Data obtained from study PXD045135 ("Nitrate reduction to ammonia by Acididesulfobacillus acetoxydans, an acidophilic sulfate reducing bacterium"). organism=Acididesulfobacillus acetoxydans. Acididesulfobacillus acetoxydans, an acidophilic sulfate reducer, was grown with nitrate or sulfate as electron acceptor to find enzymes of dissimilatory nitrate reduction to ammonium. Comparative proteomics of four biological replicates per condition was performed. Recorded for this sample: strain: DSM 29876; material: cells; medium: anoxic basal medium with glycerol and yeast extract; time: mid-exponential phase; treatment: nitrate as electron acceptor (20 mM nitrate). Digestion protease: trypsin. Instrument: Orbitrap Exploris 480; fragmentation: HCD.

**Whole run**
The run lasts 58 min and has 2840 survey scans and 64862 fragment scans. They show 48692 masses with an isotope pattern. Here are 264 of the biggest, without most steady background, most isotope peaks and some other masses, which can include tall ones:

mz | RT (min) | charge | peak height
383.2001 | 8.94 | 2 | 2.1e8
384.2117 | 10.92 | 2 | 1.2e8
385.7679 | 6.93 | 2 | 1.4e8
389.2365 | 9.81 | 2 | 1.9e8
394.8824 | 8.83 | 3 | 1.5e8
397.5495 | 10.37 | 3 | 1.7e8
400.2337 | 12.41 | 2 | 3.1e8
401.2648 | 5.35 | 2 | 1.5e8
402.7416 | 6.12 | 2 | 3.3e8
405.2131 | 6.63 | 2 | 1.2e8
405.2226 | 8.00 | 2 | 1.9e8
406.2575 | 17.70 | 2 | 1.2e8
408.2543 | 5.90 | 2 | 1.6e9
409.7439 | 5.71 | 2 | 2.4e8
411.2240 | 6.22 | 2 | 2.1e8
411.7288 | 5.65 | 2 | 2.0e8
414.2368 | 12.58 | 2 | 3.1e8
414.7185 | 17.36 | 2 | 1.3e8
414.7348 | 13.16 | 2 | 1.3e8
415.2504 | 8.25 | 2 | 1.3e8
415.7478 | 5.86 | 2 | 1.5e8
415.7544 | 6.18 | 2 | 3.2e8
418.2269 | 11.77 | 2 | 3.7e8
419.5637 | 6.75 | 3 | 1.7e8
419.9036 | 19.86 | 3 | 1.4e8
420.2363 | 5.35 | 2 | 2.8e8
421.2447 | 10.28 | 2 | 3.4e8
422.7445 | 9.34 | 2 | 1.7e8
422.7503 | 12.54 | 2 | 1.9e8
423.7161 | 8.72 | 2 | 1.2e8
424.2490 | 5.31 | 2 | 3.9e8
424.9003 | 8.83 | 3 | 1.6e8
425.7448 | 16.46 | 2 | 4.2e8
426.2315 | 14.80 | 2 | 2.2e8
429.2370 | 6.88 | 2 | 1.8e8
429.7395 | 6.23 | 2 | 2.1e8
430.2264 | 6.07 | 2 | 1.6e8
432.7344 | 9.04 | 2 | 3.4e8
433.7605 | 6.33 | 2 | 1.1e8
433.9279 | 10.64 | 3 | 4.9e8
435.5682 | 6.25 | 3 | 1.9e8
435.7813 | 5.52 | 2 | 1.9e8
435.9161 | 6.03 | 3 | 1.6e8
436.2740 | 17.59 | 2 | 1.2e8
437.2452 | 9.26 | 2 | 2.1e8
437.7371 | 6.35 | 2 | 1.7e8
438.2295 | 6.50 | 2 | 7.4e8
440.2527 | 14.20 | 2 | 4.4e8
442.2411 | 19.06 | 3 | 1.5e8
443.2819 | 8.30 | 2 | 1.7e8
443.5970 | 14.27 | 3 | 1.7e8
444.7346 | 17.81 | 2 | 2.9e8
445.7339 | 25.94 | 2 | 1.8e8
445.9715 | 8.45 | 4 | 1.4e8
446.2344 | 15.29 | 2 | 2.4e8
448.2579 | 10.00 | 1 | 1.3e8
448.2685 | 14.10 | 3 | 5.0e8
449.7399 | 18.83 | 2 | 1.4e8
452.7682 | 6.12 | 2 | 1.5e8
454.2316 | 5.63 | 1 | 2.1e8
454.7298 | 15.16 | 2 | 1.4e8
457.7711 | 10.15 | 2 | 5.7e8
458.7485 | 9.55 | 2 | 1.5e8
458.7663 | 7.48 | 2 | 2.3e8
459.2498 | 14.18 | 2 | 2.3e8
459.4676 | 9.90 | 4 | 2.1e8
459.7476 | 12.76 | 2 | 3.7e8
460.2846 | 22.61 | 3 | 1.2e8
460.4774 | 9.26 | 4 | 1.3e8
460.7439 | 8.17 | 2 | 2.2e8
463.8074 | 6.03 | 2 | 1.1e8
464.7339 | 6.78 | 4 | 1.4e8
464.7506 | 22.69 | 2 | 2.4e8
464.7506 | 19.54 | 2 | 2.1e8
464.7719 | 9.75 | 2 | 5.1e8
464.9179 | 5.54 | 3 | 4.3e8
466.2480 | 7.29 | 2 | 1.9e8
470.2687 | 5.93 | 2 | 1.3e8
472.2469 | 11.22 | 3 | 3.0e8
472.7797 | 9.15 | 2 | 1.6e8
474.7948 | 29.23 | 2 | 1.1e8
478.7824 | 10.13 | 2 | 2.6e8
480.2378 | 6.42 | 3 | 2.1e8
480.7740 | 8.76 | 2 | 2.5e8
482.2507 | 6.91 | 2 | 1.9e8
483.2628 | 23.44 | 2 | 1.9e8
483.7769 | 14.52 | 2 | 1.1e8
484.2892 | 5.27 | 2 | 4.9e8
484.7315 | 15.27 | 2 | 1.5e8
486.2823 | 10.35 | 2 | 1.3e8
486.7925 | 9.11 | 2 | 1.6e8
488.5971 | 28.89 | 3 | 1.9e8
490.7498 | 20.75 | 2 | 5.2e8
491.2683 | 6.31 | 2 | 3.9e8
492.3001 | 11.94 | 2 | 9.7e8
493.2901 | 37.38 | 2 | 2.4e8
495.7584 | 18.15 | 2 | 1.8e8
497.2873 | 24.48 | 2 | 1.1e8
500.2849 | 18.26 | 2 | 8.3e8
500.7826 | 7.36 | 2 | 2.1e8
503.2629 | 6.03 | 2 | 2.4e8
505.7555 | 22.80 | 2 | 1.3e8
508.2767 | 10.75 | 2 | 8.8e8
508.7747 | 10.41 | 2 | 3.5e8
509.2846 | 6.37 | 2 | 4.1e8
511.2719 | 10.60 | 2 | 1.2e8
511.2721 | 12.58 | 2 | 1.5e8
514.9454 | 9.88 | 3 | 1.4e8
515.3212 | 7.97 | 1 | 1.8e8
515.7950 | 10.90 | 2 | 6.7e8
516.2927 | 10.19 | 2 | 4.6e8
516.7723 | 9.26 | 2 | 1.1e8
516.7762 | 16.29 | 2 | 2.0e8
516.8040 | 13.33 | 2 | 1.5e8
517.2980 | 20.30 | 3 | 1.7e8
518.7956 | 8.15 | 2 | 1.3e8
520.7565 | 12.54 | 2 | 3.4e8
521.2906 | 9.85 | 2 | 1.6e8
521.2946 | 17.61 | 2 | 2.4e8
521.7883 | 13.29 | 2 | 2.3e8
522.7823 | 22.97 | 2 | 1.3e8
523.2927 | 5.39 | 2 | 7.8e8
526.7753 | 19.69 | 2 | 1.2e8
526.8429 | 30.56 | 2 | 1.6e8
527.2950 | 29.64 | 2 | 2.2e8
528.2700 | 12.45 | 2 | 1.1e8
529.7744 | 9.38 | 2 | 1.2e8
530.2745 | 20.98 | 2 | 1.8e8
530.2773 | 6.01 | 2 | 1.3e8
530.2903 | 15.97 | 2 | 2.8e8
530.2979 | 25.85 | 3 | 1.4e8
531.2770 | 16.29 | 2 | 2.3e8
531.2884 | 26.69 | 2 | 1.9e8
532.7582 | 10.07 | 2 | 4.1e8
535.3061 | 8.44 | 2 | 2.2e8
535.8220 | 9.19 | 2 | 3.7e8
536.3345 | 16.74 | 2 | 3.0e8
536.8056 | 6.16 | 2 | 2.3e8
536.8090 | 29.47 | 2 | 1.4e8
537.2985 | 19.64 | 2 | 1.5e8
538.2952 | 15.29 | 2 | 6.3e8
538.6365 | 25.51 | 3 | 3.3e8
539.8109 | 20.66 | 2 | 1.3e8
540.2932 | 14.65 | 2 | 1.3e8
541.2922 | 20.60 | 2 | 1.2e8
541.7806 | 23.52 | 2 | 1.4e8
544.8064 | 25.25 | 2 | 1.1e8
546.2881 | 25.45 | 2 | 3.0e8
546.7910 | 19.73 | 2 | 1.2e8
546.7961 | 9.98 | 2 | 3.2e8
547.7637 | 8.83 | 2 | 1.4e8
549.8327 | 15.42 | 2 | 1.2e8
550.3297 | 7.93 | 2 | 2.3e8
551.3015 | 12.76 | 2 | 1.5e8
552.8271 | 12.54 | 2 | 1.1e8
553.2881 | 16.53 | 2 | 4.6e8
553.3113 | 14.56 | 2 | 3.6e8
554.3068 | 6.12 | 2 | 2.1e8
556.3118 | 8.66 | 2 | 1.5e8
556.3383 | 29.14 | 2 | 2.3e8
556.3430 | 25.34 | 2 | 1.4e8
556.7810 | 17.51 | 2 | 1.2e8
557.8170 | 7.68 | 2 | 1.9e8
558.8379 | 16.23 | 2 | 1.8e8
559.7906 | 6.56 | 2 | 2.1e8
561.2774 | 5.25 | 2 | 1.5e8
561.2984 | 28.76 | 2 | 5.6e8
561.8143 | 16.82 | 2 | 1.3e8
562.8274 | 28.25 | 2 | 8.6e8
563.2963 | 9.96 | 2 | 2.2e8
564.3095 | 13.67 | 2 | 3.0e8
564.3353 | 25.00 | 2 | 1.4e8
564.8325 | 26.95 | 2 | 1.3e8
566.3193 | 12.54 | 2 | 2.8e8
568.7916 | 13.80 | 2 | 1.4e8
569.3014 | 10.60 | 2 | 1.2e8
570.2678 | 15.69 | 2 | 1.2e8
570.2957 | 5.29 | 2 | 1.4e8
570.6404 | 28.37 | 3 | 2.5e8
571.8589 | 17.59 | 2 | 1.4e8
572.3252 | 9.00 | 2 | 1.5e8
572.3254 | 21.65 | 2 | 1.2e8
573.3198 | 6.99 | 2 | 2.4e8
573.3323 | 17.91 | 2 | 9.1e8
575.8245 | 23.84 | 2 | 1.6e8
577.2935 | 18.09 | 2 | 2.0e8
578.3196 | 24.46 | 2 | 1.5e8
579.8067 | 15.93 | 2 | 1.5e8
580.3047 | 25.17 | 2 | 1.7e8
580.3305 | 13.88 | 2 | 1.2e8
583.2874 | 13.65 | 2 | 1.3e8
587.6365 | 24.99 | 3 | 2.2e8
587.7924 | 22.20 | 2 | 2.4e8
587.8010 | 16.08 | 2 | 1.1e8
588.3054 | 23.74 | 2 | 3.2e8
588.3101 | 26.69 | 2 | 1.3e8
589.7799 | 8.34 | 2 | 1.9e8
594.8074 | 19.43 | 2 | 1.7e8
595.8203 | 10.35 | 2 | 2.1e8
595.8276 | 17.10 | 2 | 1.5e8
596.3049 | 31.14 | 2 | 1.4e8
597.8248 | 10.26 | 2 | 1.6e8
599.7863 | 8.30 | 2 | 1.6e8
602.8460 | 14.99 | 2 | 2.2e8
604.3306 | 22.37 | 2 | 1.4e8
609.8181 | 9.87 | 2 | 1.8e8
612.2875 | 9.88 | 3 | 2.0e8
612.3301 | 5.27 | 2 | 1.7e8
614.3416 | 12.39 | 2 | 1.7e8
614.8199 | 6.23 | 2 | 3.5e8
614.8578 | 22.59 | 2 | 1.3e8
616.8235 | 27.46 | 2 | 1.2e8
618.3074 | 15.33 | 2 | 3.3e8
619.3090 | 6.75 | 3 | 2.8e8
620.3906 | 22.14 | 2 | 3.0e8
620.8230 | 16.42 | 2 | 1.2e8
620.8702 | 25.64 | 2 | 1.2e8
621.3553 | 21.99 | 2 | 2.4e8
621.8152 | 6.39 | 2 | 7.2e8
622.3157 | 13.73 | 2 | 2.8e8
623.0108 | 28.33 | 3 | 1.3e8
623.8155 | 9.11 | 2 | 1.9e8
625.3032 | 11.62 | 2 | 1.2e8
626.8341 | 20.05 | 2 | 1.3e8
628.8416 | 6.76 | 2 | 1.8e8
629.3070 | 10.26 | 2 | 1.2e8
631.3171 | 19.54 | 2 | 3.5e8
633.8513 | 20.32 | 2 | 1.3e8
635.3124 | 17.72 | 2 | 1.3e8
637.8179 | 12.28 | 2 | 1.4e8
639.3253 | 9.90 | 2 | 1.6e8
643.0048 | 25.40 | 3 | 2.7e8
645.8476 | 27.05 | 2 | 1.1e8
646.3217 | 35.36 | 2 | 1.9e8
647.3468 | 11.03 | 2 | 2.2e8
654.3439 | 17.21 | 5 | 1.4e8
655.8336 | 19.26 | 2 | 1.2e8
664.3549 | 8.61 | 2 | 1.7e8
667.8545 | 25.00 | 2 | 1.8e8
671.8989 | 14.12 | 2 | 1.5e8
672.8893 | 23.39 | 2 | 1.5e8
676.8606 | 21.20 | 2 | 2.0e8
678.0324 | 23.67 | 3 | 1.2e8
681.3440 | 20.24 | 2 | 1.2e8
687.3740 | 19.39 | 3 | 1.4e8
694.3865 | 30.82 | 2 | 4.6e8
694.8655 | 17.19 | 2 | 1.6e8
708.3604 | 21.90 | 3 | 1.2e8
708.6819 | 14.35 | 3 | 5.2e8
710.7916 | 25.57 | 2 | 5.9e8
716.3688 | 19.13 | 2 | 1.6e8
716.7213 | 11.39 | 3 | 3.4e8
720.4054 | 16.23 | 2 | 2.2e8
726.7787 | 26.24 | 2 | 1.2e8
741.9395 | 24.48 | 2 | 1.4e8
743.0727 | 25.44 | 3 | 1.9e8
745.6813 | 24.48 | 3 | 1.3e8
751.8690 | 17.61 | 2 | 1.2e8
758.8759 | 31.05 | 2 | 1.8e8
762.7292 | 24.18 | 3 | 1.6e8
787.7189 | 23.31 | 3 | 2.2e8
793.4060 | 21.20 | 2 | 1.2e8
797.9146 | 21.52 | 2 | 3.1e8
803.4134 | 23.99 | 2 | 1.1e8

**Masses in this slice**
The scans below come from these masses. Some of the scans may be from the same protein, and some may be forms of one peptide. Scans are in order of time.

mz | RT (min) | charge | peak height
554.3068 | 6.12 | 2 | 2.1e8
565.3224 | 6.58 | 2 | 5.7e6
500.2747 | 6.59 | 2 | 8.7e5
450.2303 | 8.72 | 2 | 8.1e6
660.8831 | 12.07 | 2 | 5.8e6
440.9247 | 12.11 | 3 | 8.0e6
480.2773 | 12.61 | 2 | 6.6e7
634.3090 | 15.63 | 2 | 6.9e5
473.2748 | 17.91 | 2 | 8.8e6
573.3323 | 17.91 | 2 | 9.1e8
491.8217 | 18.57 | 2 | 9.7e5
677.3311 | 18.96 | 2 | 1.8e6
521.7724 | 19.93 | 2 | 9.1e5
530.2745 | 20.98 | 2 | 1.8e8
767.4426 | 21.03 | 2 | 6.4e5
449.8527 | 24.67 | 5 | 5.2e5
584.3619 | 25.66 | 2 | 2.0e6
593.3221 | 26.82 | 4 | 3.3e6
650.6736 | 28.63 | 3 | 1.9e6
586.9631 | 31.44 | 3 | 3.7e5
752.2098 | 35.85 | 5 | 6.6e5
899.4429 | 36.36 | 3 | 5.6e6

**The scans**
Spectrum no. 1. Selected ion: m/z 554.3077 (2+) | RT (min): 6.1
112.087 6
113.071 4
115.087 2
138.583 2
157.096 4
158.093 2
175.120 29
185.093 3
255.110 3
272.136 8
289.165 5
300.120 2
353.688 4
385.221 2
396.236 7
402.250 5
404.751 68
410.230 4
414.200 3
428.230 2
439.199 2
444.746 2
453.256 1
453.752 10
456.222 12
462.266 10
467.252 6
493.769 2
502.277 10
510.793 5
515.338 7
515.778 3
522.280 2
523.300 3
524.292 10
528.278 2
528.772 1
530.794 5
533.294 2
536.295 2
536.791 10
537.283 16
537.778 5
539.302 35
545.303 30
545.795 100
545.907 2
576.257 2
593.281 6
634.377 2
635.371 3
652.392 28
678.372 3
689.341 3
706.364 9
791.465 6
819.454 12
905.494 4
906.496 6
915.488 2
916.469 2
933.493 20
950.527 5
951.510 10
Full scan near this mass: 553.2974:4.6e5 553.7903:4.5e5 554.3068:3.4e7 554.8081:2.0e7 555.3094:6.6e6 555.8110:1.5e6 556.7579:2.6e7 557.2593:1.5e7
Match: SPDRHLINR - 0.99
Annotated peaks: y1 (175.120), y2 (289.165), y3 (402.250), y4 (515.338), y5 (652.392), y6++ (404.751), y7++ (462.266), y8++ (510.793), b2 (185.093), b3 (300.120), b4 (456.222), b5 (593.281), b6 (706.364), b6++ (353.688), b7 (819.454), b7++ (410.230), b8 (933.493), b8++ (467.252), y1-NH3 (158.093), y2-NH3 (272.136), y3-NH3 (385.221), y5-NH3 (635.371), y6-NH3 (791.465), y6-NH3++ (396.236), y7-NH3 (906.496), y7-H2O++ (453.256), y7-NH3++ (453.752), y8-NH3++ (502.277), b4-NH3 (439.199), b5-NH3 (576.257), b6-NH3 (689.341), b8-H2O (915.488), b8-NH3 (916.469), a2 (157.096), a4 (428.230), a6 (678.372), prec-H2O++ (545.303), prec-NH3++ (545.795), DRHL internal (522.280), immonium R-NH3 (112.087)

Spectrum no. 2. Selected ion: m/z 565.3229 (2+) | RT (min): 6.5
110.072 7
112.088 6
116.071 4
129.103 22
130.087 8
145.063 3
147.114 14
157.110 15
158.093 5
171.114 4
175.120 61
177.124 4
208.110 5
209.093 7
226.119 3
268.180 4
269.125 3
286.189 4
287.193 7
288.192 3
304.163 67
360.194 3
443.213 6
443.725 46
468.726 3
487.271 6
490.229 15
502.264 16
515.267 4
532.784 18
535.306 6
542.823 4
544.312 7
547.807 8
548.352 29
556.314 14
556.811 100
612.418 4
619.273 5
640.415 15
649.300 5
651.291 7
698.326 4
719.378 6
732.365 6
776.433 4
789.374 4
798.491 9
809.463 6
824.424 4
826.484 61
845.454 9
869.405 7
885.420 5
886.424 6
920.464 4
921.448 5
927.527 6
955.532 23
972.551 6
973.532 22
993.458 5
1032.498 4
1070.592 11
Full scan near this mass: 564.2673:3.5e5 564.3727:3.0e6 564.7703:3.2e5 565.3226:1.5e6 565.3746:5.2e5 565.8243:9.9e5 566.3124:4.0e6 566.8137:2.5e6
Match: RKLLEGEER - 0.99
Annotated peaks: y1 (175.120), y2 (304.163), y4 (490.229), y5 (619.273), y6 (732.365), y8 (973.532), y8++ (487.271), b5 (640.415), b7 (826.484), b8 (955.532), y1-H2O (157.110), y1-NH3 (158.093), b2-NH3 (268.180), b7-NH3 (809.463), a7 (798.491), a8 (927.527), prec-H2O++ (556.314), prec-NH3++ (556.811), immonium R-NH3 (112.088)

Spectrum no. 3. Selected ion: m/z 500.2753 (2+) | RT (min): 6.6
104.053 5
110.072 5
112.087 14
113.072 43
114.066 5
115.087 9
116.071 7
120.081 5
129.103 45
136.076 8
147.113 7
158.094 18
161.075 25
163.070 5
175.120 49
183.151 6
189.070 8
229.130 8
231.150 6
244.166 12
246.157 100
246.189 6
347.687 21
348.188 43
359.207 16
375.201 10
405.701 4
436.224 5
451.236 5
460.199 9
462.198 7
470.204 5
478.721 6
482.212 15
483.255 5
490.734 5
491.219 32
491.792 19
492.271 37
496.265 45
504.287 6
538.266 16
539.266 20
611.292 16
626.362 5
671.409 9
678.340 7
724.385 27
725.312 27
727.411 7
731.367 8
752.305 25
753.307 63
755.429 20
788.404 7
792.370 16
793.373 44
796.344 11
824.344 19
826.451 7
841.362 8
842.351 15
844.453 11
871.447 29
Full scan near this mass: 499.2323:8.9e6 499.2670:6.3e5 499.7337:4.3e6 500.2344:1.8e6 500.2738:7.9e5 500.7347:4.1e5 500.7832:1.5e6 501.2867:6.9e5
Match: KFLDHPSR - 0.99
Annotated peaks: y1 (175.120), y3 (359.207), y4 (496.265), y5 (611.292), y6 (724.385), y7 (871.447), y7++ (436.224), b4 (504.287), y1-NH3 (158.094), immonium H (110.072), immonium R-NH3 (112.087), immonium F (120.081)
Likely co-fragmented peptide: GMDRYEAR, 2+, precursor 499.23. Ions: b2 (189.070), y2 (246.157), y3 (375.201), b4 (460.199), y4 (538.266), b6 (752.305)

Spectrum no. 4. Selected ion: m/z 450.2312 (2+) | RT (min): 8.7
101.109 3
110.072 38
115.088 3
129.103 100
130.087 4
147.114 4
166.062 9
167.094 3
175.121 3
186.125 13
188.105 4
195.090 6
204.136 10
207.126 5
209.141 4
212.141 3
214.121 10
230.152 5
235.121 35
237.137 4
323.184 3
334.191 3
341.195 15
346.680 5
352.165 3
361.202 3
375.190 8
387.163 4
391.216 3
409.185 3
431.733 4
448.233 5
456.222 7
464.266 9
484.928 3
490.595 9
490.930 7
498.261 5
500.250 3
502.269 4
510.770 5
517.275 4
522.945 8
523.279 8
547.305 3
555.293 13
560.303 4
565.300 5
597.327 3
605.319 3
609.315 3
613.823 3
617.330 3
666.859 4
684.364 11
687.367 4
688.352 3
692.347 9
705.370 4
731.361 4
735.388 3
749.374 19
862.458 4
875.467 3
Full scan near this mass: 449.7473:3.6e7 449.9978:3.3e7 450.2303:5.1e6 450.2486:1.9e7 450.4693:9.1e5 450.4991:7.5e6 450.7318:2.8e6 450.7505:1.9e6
Match: NTSVHWR - 0.90
Annotated peaks: y1 (175.121), y2 (361.202), y3 (498.261), y4 (597.327), y5 (684.364), a2 (188.105), immonium H (110.072)
Likely co-fragmented peptide: TKPHVNVGTIGHVDHGK, 4+, precursor 449.75. Ions: y1 (147.114), y2 (204.136), b2 (230.152), y3 (341.195), y4 (456.222), b4 (464.266), y5 (555.293), y7 (749.374), y8 (862.458)

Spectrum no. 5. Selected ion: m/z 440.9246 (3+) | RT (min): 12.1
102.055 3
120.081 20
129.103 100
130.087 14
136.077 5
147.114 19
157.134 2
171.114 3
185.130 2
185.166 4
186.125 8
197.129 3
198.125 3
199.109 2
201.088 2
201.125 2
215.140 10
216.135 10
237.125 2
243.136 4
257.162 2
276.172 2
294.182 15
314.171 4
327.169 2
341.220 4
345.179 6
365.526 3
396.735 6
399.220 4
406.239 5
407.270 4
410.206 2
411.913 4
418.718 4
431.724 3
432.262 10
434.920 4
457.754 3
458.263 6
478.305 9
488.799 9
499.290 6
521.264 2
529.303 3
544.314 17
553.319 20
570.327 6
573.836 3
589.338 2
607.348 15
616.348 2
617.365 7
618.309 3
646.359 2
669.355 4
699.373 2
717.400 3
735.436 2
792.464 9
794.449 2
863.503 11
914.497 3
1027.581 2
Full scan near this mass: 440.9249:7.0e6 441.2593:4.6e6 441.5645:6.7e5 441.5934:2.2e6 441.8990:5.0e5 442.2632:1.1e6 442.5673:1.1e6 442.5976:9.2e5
Match: SKELAGKEALFK - 0.99
Annotated peaks: y1 (147.114), y2 (294.182), y3 (407.270), y4 (478.305), y5 (607.348), y6 (735.436), y7 (792.464), y7++ (396.735), y8 (863.503), y9++ (488.799), y10++ (553.319), y11++ (617.365), y11+++ (411.913), b2 (216.135), b3 (345.179), b4 (458.263), b5 (529.303), b9 (914.497), b9++ (457.754), b10 (1027.581), y1-H2O (129.103), y1-NH3 (130.087), y2-H2O (276.172), y5-H2O (589.338), y10-H2O++ (544.314), b2-H2O (198.125), b2-NH3 (199.109), b3-H2O (327.169), prec-H2O+++ (434.920), LA-CO internal (157.134), LA internal (185.130), GK internal (186.125), EA internal (201.088), EL-CO internal (215.140), EL internal (243.136), AGK internal (257.162), ELA internal (314.171), immonium E (102.055), immonium F (120.081)

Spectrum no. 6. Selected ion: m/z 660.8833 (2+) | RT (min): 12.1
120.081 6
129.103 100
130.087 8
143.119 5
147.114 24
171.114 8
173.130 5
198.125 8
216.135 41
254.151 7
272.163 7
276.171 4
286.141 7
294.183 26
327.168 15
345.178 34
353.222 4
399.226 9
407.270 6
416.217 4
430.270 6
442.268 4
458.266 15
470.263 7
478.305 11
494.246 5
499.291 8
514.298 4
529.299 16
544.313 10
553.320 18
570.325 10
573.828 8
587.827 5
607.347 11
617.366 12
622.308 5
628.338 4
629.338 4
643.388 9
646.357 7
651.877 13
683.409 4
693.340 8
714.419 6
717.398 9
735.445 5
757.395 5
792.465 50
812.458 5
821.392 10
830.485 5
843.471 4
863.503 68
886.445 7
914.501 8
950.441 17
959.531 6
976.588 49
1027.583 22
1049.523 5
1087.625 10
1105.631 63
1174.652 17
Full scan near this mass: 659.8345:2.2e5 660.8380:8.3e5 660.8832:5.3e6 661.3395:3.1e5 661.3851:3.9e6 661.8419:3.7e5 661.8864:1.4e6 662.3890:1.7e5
The same neutral mass as scan 5, in a different charge state and at about the same time. The peaks in common include that scan's y3, y4, y5, y6, y7, y8, y10++ and y11++.
Match: SKELAGKEALFK - 0.99
Annotated peaks: y1 (147.114), y2 (294.183), y3 (407.270), y4 (478.305), y5 (607.347), y6 (735.445), y7 (792.465), y8 (863.503), y9 (976.588), y10 (1105.631), y10++ (553.320), y11++ (617.366), b2 (216.135), b3 (345.178), b4 (458.266), b5 (529.299), b7 (714.419), b9 (914.501), b10 (1027.583), b10++ (514.298), b11 (1174.652), b11++ (587.827), y1-H2O (129.103), y1-NH3 (130.087), y2-H2O (276.171), y10-H2O (1087.625), y10-H2O++ (544.313), b2-H2O (198.125), b3-H2O (327.168), a4 (430.270), prec-H2O++ (651.877), KELA internal (442.268), immonium F (120.081)

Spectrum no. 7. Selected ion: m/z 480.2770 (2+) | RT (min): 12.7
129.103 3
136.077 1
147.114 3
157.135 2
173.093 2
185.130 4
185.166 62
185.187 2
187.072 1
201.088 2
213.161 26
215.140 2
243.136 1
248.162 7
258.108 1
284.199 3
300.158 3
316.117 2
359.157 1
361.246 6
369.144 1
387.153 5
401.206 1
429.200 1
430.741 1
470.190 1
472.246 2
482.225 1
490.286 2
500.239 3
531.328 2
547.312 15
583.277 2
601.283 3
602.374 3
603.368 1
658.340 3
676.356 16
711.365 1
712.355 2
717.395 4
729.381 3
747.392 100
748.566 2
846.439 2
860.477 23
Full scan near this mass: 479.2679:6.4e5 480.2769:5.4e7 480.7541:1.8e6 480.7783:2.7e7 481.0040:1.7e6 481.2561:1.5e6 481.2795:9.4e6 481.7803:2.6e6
Match: VLAEGELTK - 0.99
Annotated peaks: y1 (147.114), y2 (248.162), y3 (361.246), y4 (490.286), y5 (547.312), y6 (676.356), y7 (747.392), y8 (860.477), y8++ (430.741), b2 (213.161), b3 (284.199), y1-H2O (129.103), y6-H2O (658.340), y7-H2O (729.381), a2 (185.166), LA-CO internal (157.135), AE-CO internal (173.093), LA internal (185.130), EG internal (187.072), AE internal (201.088), LT internal (215.140), AEG internal (258.108), GEL internal (300.158), EGE internal (316.117), AEGE internal (387.153), GELT internal (401.206)
Likely co-fragmented peptide: IEDALAATR, 2+, precursor 480.26. Ions: b2 (243.136), b4 (429.200), y5 (531.328), y7 (717.395), y8 (846.439)

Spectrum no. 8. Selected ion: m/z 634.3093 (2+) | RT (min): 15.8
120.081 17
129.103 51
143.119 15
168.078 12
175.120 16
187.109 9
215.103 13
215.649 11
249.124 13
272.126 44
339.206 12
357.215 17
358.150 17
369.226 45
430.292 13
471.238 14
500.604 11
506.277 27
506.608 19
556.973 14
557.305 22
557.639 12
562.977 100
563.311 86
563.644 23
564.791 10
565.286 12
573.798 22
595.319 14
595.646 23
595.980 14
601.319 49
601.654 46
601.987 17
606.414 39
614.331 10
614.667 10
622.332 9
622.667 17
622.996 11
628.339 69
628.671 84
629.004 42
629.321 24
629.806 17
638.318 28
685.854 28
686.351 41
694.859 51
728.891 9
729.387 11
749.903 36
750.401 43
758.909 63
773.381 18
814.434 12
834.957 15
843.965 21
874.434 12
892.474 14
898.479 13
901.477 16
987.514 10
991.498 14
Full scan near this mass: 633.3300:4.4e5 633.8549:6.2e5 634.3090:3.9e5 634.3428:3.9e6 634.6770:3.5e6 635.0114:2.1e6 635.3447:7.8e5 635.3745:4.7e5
Match: FESGEEVTIEK - 0.60
Annotated peaks: y9 (991.498), y1-H2O (129.103), a2 (249.124), immonium F (120.081)

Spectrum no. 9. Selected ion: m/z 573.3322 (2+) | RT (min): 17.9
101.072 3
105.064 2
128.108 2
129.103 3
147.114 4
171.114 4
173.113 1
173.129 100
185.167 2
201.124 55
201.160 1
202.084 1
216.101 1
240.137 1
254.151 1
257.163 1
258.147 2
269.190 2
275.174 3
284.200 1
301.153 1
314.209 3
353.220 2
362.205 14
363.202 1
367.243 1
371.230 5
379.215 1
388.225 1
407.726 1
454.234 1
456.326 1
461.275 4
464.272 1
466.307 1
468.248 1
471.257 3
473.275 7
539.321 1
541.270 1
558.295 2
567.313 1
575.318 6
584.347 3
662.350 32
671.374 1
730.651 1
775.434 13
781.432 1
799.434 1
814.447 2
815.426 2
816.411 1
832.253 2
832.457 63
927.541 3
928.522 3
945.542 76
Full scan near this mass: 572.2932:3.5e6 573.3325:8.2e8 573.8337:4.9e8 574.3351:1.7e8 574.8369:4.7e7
Match: TVLGLSNVSQK - 0.99
Annotated peaks: y1 (147.114), y2 (275.174), y3 (362.205), y4 (461.275), y5 (575.318), y6 (662.350), y7 (775.434), y7++ (388.225), y8 (832.457), y9 (945.542), y9++ (473.275), b2 (201.124), b3 (314.209), b4 (371.230), y1-H2O (129.103), y2-H2O (257.163), y2-NH3 (258.147), y5-NH3 (558.295), y7-H2O++ (379.215), y8-H2O (814.447), y8-NH3 (815.426), y8-H2O++ (407.726), y9-NH3 (928.522), y9-H2O++ (464.272), b4-H2O (353.220), b5-H2O (466.307), a2 (173.129), LG internal (171.114), SN internal (202.084), SQ internal (216.101), LGL internal (284.200), SNV internal (301.153), immonium Q (101.072)

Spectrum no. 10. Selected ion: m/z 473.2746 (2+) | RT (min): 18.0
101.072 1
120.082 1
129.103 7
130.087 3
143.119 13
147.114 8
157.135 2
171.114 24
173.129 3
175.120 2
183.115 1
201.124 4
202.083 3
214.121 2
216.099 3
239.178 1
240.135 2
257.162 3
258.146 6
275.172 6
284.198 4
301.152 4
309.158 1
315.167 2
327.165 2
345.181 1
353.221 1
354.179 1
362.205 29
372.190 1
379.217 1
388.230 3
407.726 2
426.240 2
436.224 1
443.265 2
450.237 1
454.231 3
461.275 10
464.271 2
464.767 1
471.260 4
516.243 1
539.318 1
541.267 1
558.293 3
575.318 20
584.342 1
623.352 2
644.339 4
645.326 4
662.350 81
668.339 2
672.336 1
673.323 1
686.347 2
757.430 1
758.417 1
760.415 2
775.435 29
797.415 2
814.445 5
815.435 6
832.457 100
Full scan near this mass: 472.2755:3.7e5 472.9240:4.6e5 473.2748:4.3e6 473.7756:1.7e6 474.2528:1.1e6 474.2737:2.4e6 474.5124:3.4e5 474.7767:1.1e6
Compared with scan 9, the neutral mass is about 200.12 Da lighter. The two peak together, so the shorter may have broken off the longer in the ion source. The peaks in common include scan 9's y1, y2, y3, y4, y5, y6, y7 and y8. Shifted by that mass: that scan's b4 to 171.114 (b2 here).
Match: LGLSNVSQK - 0.99
Annotated peaks: y1 (147.114), y2 (275.172), y3 (362.205), y4 (461.275), y5 (575.318), y6 (662.350), y7 (775.435), y8 (832.457), b2 (171.114), b3 (284.198), b6 (584.342), y1-H2O (129.103), y1-NH3 (130.087), y2-H2O (257.162), y2-NH3 (258.146), y3-NH3 (345.181), y4-H2O (443.265), y5-NH3 (558.293), y6-H2O (644.339), y6-NH3 (645.326), y7-H2O (757.430), y7-H2O++ (379.217), y8-H2O (814.445), y8-NH3 (815.435), y8-H2O++ (407.726), b4-H2O (353.221), a2 (143.119), prec-H2O++ (464.271), LS-CO internal (173.129), LS-H2O internal (183.115), LS internal (201.124), SN internal (202.083), NV internal (214.121), SQ internal (216.099), SNV internal (301.152), LSN internal (315.167), GLSN internal (372.190), immonium Q (101.072)

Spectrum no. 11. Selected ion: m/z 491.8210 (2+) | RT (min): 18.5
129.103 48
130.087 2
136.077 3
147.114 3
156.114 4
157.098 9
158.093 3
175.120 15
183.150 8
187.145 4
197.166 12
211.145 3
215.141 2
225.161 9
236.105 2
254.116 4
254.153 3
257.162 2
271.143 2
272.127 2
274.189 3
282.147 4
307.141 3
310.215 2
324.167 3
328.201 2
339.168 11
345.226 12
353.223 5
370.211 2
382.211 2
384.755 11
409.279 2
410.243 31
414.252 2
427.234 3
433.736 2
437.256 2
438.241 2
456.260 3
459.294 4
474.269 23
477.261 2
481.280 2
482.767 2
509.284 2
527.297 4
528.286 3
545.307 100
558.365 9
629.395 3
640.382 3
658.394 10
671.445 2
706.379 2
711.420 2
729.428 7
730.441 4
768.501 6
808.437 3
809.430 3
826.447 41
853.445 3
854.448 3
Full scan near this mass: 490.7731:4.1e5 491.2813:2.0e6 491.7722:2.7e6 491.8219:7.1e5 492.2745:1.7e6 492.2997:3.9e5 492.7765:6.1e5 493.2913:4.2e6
Match: LTPIVVVNK - 0.90
Annotated peaks: y1 (147.114), y4 (459.294), y5 (558.365), y6 (671.445), y7 (768.501), y7++ (384.755), b2 (215.141), y1-H2O (129.103), y1-NH3 (130.087), a2 (187.145)

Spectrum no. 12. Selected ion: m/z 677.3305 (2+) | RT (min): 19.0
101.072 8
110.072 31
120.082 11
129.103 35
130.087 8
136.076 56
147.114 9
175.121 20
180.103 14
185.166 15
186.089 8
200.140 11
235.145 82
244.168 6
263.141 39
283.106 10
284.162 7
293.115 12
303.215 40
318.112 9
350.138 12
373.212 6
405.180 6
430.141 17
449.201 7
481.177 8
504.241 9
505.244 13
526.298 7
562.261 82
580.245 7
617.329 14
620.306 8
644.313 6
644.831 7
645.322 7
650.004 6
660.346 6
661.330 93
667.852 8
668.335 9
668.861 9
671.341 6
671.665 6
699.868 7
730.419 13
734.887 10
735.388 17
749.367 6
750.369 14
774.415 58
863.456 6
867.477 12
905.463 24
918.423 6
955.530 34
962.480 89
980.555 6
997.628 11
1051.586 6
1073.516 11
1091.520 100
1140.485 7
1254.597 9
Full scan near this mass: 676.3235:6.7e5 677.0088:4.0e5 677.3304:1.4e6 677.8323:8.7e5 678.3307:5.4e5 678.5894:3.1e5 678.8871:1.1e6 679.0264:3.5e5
Match: VYEGMIVGENSR - 0.99
Annotated peaks: y1 (175.121), y4 (505.244), y5 (562.261), y6 (661.330), y7 (774.415), y8 (905.463), y9 (962.480), y10 (1091.520), y11 (1254.597), b2 (263.141), b4 (449.201), b5 (580.245), y6-NH3 (644.313), y10-H2O (1073.516), a2 (235.145), prec-H2O++ (668.335), YE internal (293.115), EGM internal (318.112), YEG internal (350.138), YEGM internal (481.177), immonium Y (136.076)

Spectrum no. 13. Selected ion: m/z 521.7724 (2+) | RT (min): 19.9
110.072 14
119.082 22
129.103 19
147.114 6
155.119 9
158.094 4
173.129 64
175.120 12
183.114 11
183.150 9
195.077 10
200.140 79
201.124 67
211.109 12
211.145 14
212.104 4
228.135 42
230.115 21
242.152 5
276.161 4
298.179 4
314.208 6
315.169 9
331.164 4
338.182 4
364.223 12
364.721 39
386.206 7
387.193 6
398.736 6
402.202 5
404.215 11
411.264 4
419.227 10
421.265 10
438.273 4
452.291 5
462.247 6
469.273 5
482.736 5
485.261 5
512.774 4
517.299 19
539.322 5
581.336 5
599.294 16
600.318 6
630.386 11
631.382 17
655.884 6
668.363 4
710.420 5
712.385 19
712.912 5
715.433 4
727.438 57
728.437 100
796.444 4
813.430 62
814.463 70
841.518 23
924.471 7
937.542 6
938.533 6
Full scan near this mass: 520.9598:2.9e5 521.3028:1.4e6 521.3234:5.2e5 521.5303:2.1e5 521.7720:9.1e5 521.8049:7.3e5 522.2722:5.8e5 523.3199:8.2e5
Match: TQTLNFYR - 0.99
Annotated peaks: y1 (175.120), y2 (338.182), y3 (485.261), y4 (599.294), y5 (712.385), y6 (813.430), b2 (230.115), b3 (331.164), y1-NH3 (158.094), y7-NH3 (924.471), y7-H2O++ (462.247), b2-H2O (212.104), prec-H2O++ (512.774)
Likely co-fragmented peptide: TVLPLVQSGK, 2+, precursor 521.32. Ions: y1 (147.114), b2 (201.124), b3 (314.208), b4 (411.264), y4 (419.227), y6 (631.382), y7 (728.437), y8 (841.518)

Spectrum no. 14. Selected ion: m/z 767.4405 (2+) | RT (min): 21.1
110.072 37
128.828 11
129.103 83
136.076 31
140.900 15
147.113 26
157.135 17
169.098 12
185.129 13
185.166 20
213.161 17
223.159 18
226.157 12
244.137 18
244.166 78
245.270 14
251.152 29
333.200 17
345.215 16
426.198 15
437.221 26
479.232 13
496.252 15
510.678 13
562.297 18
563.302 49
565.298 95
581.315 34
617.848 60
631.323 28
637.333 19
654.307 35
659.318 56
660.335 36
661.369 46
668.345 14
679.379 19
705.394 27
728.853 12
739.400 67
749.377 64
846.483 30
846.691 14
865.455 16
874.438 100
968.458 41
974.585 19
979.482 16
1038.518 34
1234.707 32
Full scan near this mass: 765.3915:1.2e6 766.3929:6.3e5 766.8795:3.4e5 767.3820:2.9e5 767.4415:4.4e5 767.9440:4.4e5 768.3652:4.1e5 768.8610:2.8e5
Match: VLSPYKGTLMVTPK - 0.99
Annotated peaks: y1 (147.113), y2 (244.166), y3 (345.215), y9 (974.585), y11 (1234.707), y11++ (617.848), y12++ (661.369), b2 (213.161), b8 (846.483), y1-H2O (129.103), y2-H2O (226.157), a2 (185.166), immonium Y (136.076)
Likely co-fragmented peptide: KGFYYPPDPASYK, 2+, precursor 766.88. Ions: y5 (565.298), b5 (659.318), y8 (874.438), b8 (968.458)

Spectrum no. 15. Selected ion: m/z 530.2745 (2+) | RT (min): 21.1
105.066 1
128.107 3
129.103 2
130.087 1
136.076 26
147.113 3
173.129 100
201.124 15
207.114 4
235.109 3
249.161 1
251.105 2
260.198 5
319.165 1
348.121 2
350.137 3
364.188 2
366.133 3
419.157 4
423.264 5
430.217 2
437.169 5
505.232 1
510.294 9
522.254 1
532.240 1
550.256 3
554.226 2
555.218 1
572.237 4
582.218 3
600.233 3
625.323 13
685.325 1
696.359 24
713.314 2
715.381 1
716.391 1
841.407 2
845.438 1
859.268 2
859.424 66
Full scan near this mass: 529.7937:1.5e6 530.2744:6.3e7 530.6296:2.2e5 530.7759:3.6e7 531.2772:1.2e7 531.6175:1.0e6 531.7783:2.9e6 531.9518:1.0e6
Match: SIYADSYLK - 0.99
Annotated peaks: y1 (147.113), y2 (260.198), y3 (423.264), y4 (510.294), y5 (625.323), y6 (696.359), y7 (859.424), y7++ (430.217), b2 (201.124), b3 (364.188), b5 (550.256), y1-H2O (129.103), y1-NH3 (130.087), y7-H2O (841.407), b5-H2O (532.240), a2 (173.129), a5 (522.254), YA-CO internal (207.114), YA internal (235.109), SY internal (251.105), DSY-H2O internal (348.121), YAD internal (350.137), DSY internal (366.133), YADS internal (437.169), immonium Y (136.076)

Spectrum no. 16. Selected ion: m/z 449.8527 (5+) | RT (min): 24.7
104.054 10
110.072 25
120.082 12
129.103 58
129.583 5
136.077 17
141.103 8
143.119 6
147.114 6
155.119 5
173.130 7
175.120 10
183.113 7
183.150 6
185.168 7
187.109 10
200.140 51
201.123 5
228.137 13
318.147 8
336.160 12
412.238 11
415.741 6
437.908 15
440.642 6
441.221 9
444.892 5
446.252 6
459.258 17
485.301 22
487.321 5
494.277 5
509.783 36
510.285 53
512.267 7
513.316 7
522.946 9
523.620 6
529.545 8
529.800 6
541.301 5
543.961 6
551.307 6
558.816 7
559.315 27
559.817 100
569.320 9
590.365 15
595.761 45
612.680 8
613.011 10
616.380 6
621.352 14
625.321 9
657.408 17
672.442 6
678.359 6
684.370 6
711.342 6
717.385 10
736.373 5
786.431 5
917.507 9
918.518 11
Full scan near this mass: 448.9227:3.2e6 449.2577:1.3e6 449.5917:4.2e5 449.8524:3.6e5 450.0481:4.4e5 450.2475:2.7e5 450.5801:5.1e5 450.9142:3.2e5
Match: unknown

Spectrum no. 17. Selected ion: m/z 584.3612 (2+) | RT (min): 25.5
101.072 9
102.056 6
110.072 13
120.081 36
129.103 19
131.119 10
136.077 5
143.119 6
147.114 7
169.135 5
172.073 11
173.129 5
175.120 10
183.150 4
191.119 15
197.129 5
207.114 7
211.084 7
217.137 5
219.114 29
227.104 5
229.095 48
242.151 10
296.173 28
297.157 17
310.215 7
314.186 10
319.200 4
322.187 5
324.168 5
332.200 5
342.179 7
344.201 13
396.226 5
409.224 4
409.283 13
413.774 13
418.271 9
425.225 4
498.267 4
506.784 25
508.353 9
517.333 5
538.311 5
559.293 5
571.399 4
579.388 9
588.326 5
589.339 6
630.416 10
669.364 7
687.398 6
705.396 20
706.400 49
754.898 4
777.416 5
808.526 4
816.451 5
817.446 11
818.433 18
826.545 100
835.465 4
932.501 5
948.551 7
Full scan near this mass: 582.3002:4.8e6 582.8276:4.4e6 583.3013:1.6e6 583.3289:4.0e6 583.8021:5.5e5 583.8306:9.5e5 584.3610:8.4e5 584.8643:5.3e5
Match: GNGIPVLVVATK - 0.99
Annotated peaks: y1 (147.114), y3 (319.200), y4 (418.271), y5 (517.333), y6 (630.416), y8 (826.545), y8++ (413.774), b2 (172.073), b3 (229.095), b4 (342.179), y1-H2O (129.103), y8-H2O (808.526), b3-H2O (211.084), b4-H2O (324.168), a4 (314.186), IPV internal (310.215), PVLV internal (409.283), PVLVV internal (508.353), PVLVVA internal (579.388)

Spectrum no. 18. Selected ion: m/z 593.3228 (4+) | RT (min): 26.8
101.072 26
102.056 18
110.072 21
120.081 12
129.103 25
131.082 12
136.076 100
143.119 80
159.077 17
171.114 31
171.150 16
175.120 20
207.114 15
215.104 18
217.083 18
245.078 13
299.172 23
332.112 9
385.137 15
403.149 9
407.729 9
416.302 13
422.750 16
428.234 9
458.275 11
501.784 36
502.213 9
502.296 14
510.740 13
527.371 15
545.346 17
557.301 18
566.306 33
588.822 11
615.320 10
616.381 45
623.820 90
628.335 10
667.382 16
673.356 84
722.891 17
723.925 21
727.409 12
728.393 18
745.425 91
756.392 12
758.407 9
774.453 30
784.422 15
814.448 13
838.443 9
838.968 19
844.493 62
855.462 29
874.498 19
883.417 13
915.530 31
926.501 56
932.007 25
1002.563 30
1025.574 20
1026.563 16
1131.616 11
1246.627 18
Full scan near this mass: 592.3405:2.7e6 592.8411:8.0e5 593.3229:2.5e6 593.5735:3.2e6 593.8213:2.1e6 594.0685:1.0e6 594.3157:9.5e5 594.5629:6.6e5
Match: GLQVEKEAAVVDESAVEAELKR - 0.99
Annotated peaks: y1 (175.120), y3 (416.302), y4 (545.346), y5 (616.381), y6 (745.425), y7 (844.493), y7++ (422.750), y8 (915.530), y9 (1002.563), y9++ (501.784), y10 (1131.616), y10++ (566.306), y11 (1246.627), y11++ (623.820), y12++ (673.356), y13++ (722.891), y14++ (758.407), b2 (171.114), b3 (299.172), b7 (784.422), b8 (855.462), b8++ (428.234), b9 (926.501), b10 (1025.574), y6-H2O (727.409), y6-NH3 (728.393), y10-H2O++ (557.301), b8-NH3 (838.443), a2 (143.119), prec-H2O++++ (588.822), SA-CO internal (131.082), SA internal (159.077), VD internal (215.104), ES internal (217.083), DE internal (245.078), DES internal (332.112), DESA internal (403.149), immonium Q (101.072), immonium E (102.056)

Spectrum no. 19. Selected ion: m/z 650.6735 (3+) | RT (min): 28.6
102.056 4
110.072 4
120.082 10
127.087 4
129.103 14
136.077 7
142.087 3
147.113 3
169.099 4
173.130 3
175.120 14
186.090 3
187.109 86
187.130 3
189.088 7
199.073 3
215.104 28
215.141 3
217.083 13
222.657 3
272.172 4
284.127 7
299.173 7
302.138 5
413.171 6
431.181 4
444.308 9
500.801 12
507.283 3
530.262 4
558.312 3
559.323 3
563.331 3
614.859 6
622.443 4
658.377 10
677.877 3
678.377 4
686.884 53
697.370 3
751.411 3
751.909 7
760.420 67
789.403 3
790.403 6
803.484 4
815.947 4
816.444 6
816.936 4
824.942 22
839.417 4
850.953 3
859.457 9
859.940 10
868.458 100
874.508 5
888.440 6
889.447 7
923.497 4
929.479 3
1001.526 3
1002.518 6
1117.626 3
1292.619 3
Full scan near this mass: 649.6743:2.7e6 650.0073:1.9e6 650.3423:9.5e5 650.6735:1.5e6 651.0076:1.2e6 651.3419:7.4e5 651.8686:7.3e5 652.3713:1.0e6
Match: DVSEFGSLDELKADIRR - 0.99
Annotated peaks: y1 (175.120), y3 (444.308), y3++ (222.657), y8++ (500.801), y9++ (558.312), y10++ (614.859), y11++ (658.377), y12++ (686.884), y13++ (760.420), y14++ (824.942), y15++ (868.458), b2 (215.104), b3 (302.138), b4 (431.181), b16++ (888.440), y12-H2O++ (677.877), y12-NH3++ (678.377), y13-H2O++ (751.411), y13-NH3++ (751.909), y14-H2O++ (815.947), y15-H2O++ (859.457), y15-NH3++ (859.940), b3-H2O (284.127), b4-H2O (413.171), a2 (187.109), SE-CO internal (189.088), SE-H2O internal (199.073), SE internal (217.083), immonium E (102.056), immonium F (120.082), y14-H2O++ M+1 (816.444)

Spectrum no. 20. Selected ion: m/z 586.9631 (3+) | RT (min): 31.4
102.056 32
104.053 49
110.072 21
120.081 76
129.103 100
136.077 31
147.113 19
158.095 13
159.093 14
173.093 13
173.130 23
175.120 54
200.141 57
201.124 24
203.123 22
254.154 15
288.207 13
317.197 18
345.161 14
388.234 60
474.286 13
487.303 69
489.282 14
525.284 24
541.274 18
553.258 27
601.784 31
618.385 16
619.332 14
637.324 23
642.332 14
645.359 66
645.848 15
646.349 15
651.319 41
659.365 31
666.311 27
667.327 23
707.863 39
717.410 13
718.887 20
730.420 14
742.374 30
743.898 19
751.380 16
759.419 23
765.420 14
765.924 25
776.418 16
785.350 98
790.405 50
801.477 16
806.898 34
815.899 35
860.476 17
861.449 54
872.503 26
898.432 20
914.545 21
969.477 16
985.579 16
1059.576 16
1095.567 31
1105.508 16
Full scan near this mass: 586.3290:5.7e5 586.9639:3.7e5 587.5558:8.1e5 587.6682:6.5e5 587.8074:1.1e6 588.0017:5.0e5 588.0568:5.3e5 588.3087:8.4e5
Match: REPSAEDLAMNAWLR - 0.99
Annotated peaks: y1 (175.120), y2 (288.207), y3 (474.286), y5 (659.365), y6 (790.405), y7 (861.449), b5 (541.274), b7 (785.350), b8 (898.432), b9 (969.477), y1-NH3 (158.095), y5-NH3 (642.332), immonium E (102.056), immonium M (104.053), immonium W (159.093)
Likely co-fragmented peptide: MVNIAMHGHNPVLSEMVVAAAR, 4+, precursor 587.55. Ions: y3 (317.197), b3 (345.161), y4 (388.234), y5 (487.303), y7 (717.410), b10 (1105.508)

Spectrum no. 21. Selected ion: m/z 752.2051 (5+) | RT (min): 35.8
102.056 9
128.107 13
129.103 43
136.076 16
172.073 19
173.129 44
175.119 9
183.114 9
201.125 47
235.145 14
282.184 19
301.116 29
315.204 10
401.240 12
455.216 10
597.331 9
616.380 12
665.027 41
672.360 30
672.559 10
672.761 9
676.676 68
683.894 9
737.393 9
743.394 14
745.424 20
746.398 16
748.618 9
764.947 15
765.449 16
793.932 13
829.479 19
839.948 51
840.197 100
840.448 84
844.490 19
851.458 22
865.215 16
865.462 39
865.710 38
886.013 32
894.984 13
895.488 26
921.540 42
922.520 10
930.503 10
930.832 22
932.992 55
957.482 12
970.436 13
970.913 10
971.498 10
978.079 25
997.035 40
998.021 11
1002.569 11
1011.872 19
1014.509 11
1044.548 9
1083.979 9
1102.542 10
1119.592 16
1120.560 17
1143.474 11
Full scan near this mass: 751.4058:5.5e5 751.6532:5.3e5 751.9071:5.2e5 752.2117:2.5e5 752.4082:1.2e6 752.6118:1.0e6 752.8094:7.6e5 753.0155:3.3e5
Relative to scan 18, the neutral mass is about 1386.73 Da heavier. The peaks in common include that scan's y1, y5, y6, y7 and y9.
Match: VTVTPEVELGAYKGLQVEKEAAVVDESAVEAELKR - 0.90
Annotated peaks: y1 (175.119), y5 (616.380), y6 (745.424), y7 (844.490), y9 (1002.569), y15++ (793.932), y26+++ (930.503), y31+++ (1119.592), b2 (201.125), b4 (401.240), b2-H2O (183.114), b3-H2O (282.184), a2 (173.129), immonium E (102.056), immonium Y (136.076), y26+++ M+1 (930.832)

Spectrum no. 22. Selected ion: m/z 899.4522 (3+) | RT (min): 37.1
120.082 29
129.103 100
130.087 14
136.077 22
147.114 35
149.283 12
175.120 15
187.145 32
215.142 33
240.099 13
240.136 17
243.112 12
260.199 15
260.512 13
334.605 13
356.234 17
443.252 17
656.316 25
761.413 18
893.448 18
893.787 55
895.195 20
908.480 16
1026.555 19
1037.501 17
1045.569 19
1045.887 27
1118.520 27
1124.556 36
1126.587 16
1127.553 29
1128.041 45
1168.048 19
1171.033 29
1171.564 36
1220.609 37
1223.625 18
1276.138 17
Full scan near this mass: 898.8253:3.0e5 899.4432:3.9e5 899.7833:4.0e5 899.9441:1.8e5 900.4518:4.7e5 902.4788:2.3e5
Match: KQVSPLDDEFAKDVSEFGSLDELK - 0.90
Annotated peaks: y1 (147.114), y2 (260.199), y7 (761.413), y8 (908.480), y10 (1124.556), y11 (1223.625), y20++ (1127.553), y22++ (1220.609), b3 (356.234), y1-H2O (129.103), y1-NH3 (130.087), b2-NH3 (240.136), prec-H2O+++ (893.448), prec-NH3+++ (893.787), immonium F (120.082)

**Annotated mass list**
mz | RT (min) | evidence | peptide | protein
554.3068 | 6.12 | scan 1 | SPDRHLINR | Dihydropteroate synthase, DHPS (A0A8S0XC08)
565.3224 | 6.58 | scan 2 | RKLLEGEER | tig
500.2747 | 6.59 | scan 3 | KFLDHPSR | bipA
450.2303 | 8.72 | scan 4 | NTSVHWR | bipA
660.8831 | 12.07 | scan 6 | SKELAGKEALFK | tig
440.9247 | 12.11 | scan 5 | SKELAGKEALFK | tig
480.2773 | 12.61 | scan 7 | VLAEGELTK | rplO
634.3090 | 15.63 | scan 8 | FESGEEVTIEK (uncertain) | rplO, if the peptide is right
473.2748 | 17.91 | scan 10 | LGLSNVSQK | Dihydropteroate synthase, DHPS (A0A8S0XC08)
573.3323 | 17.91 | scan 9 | TVLGLSNVSQK | Dihydropteroate synthase, DHPS (A0A8S0XC08)
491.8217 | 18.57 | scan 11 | LTPIVVVNK | bipA
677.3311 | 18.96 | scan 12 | VYEGMIVGENSR | bipA
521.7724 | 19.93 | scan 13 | TQTLNFYR | engB
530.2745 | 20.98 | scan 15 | SIYADSYLK | Dihydropteroate synthase, DHPS (A0A8S0XC08)
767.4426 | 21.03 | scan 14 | VLSPYKGTLMVTPK | gpr
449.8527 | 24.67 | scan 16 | no label | -
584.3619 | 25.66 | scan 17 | GNGIPVLVVATK | engB
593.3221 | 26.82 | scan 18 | GLQVEKEAAVVDESAVEAELKR | tig
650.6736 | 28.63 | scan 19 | DVSEFGSLDELKADIRR | tig
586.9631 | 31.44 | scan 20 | REPSAEDLAMNAWLR | engB
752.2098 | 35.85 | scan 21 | VTVTPEVELGAYKGLQVEKEAAVVDESAVEAELKR | tig
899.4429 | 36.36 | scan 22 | KQVSPLDDEFAKDVSEFGSLDELK | tig

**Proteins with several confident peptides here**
- Scans 1, 9, 10 and 15: 4 peptides of Dihydropteroate synthase, DHPS (DEACI_1300, A0A8S0XC08). These scans cover residues 195-214 and 251-259 of its 264 residues.
- Scans 2, 5, 6, 18, 19, 21 and 22: 6 peptides of Trigger factor (tig, A0A8S0Y1G2). These scans cover residues 110-144, 225-236 and 245-281 of its 427 residues.
- Scans 3, 4, 11 and 12: 4 peptides of Large ribosomal subunit assembly factor BipA (bipA, A0A8S0W8M9). These scans cover residues 61-67, 122-130, 518-529 and 590-597 of its 607 residues.
- Scans 13, 17 and 20: 3 peptides of Probable GTP-binding protein EngB (engB, A0A8S0WVA2). These scans cover residues 59-66 and 117-143 of its 198 residues.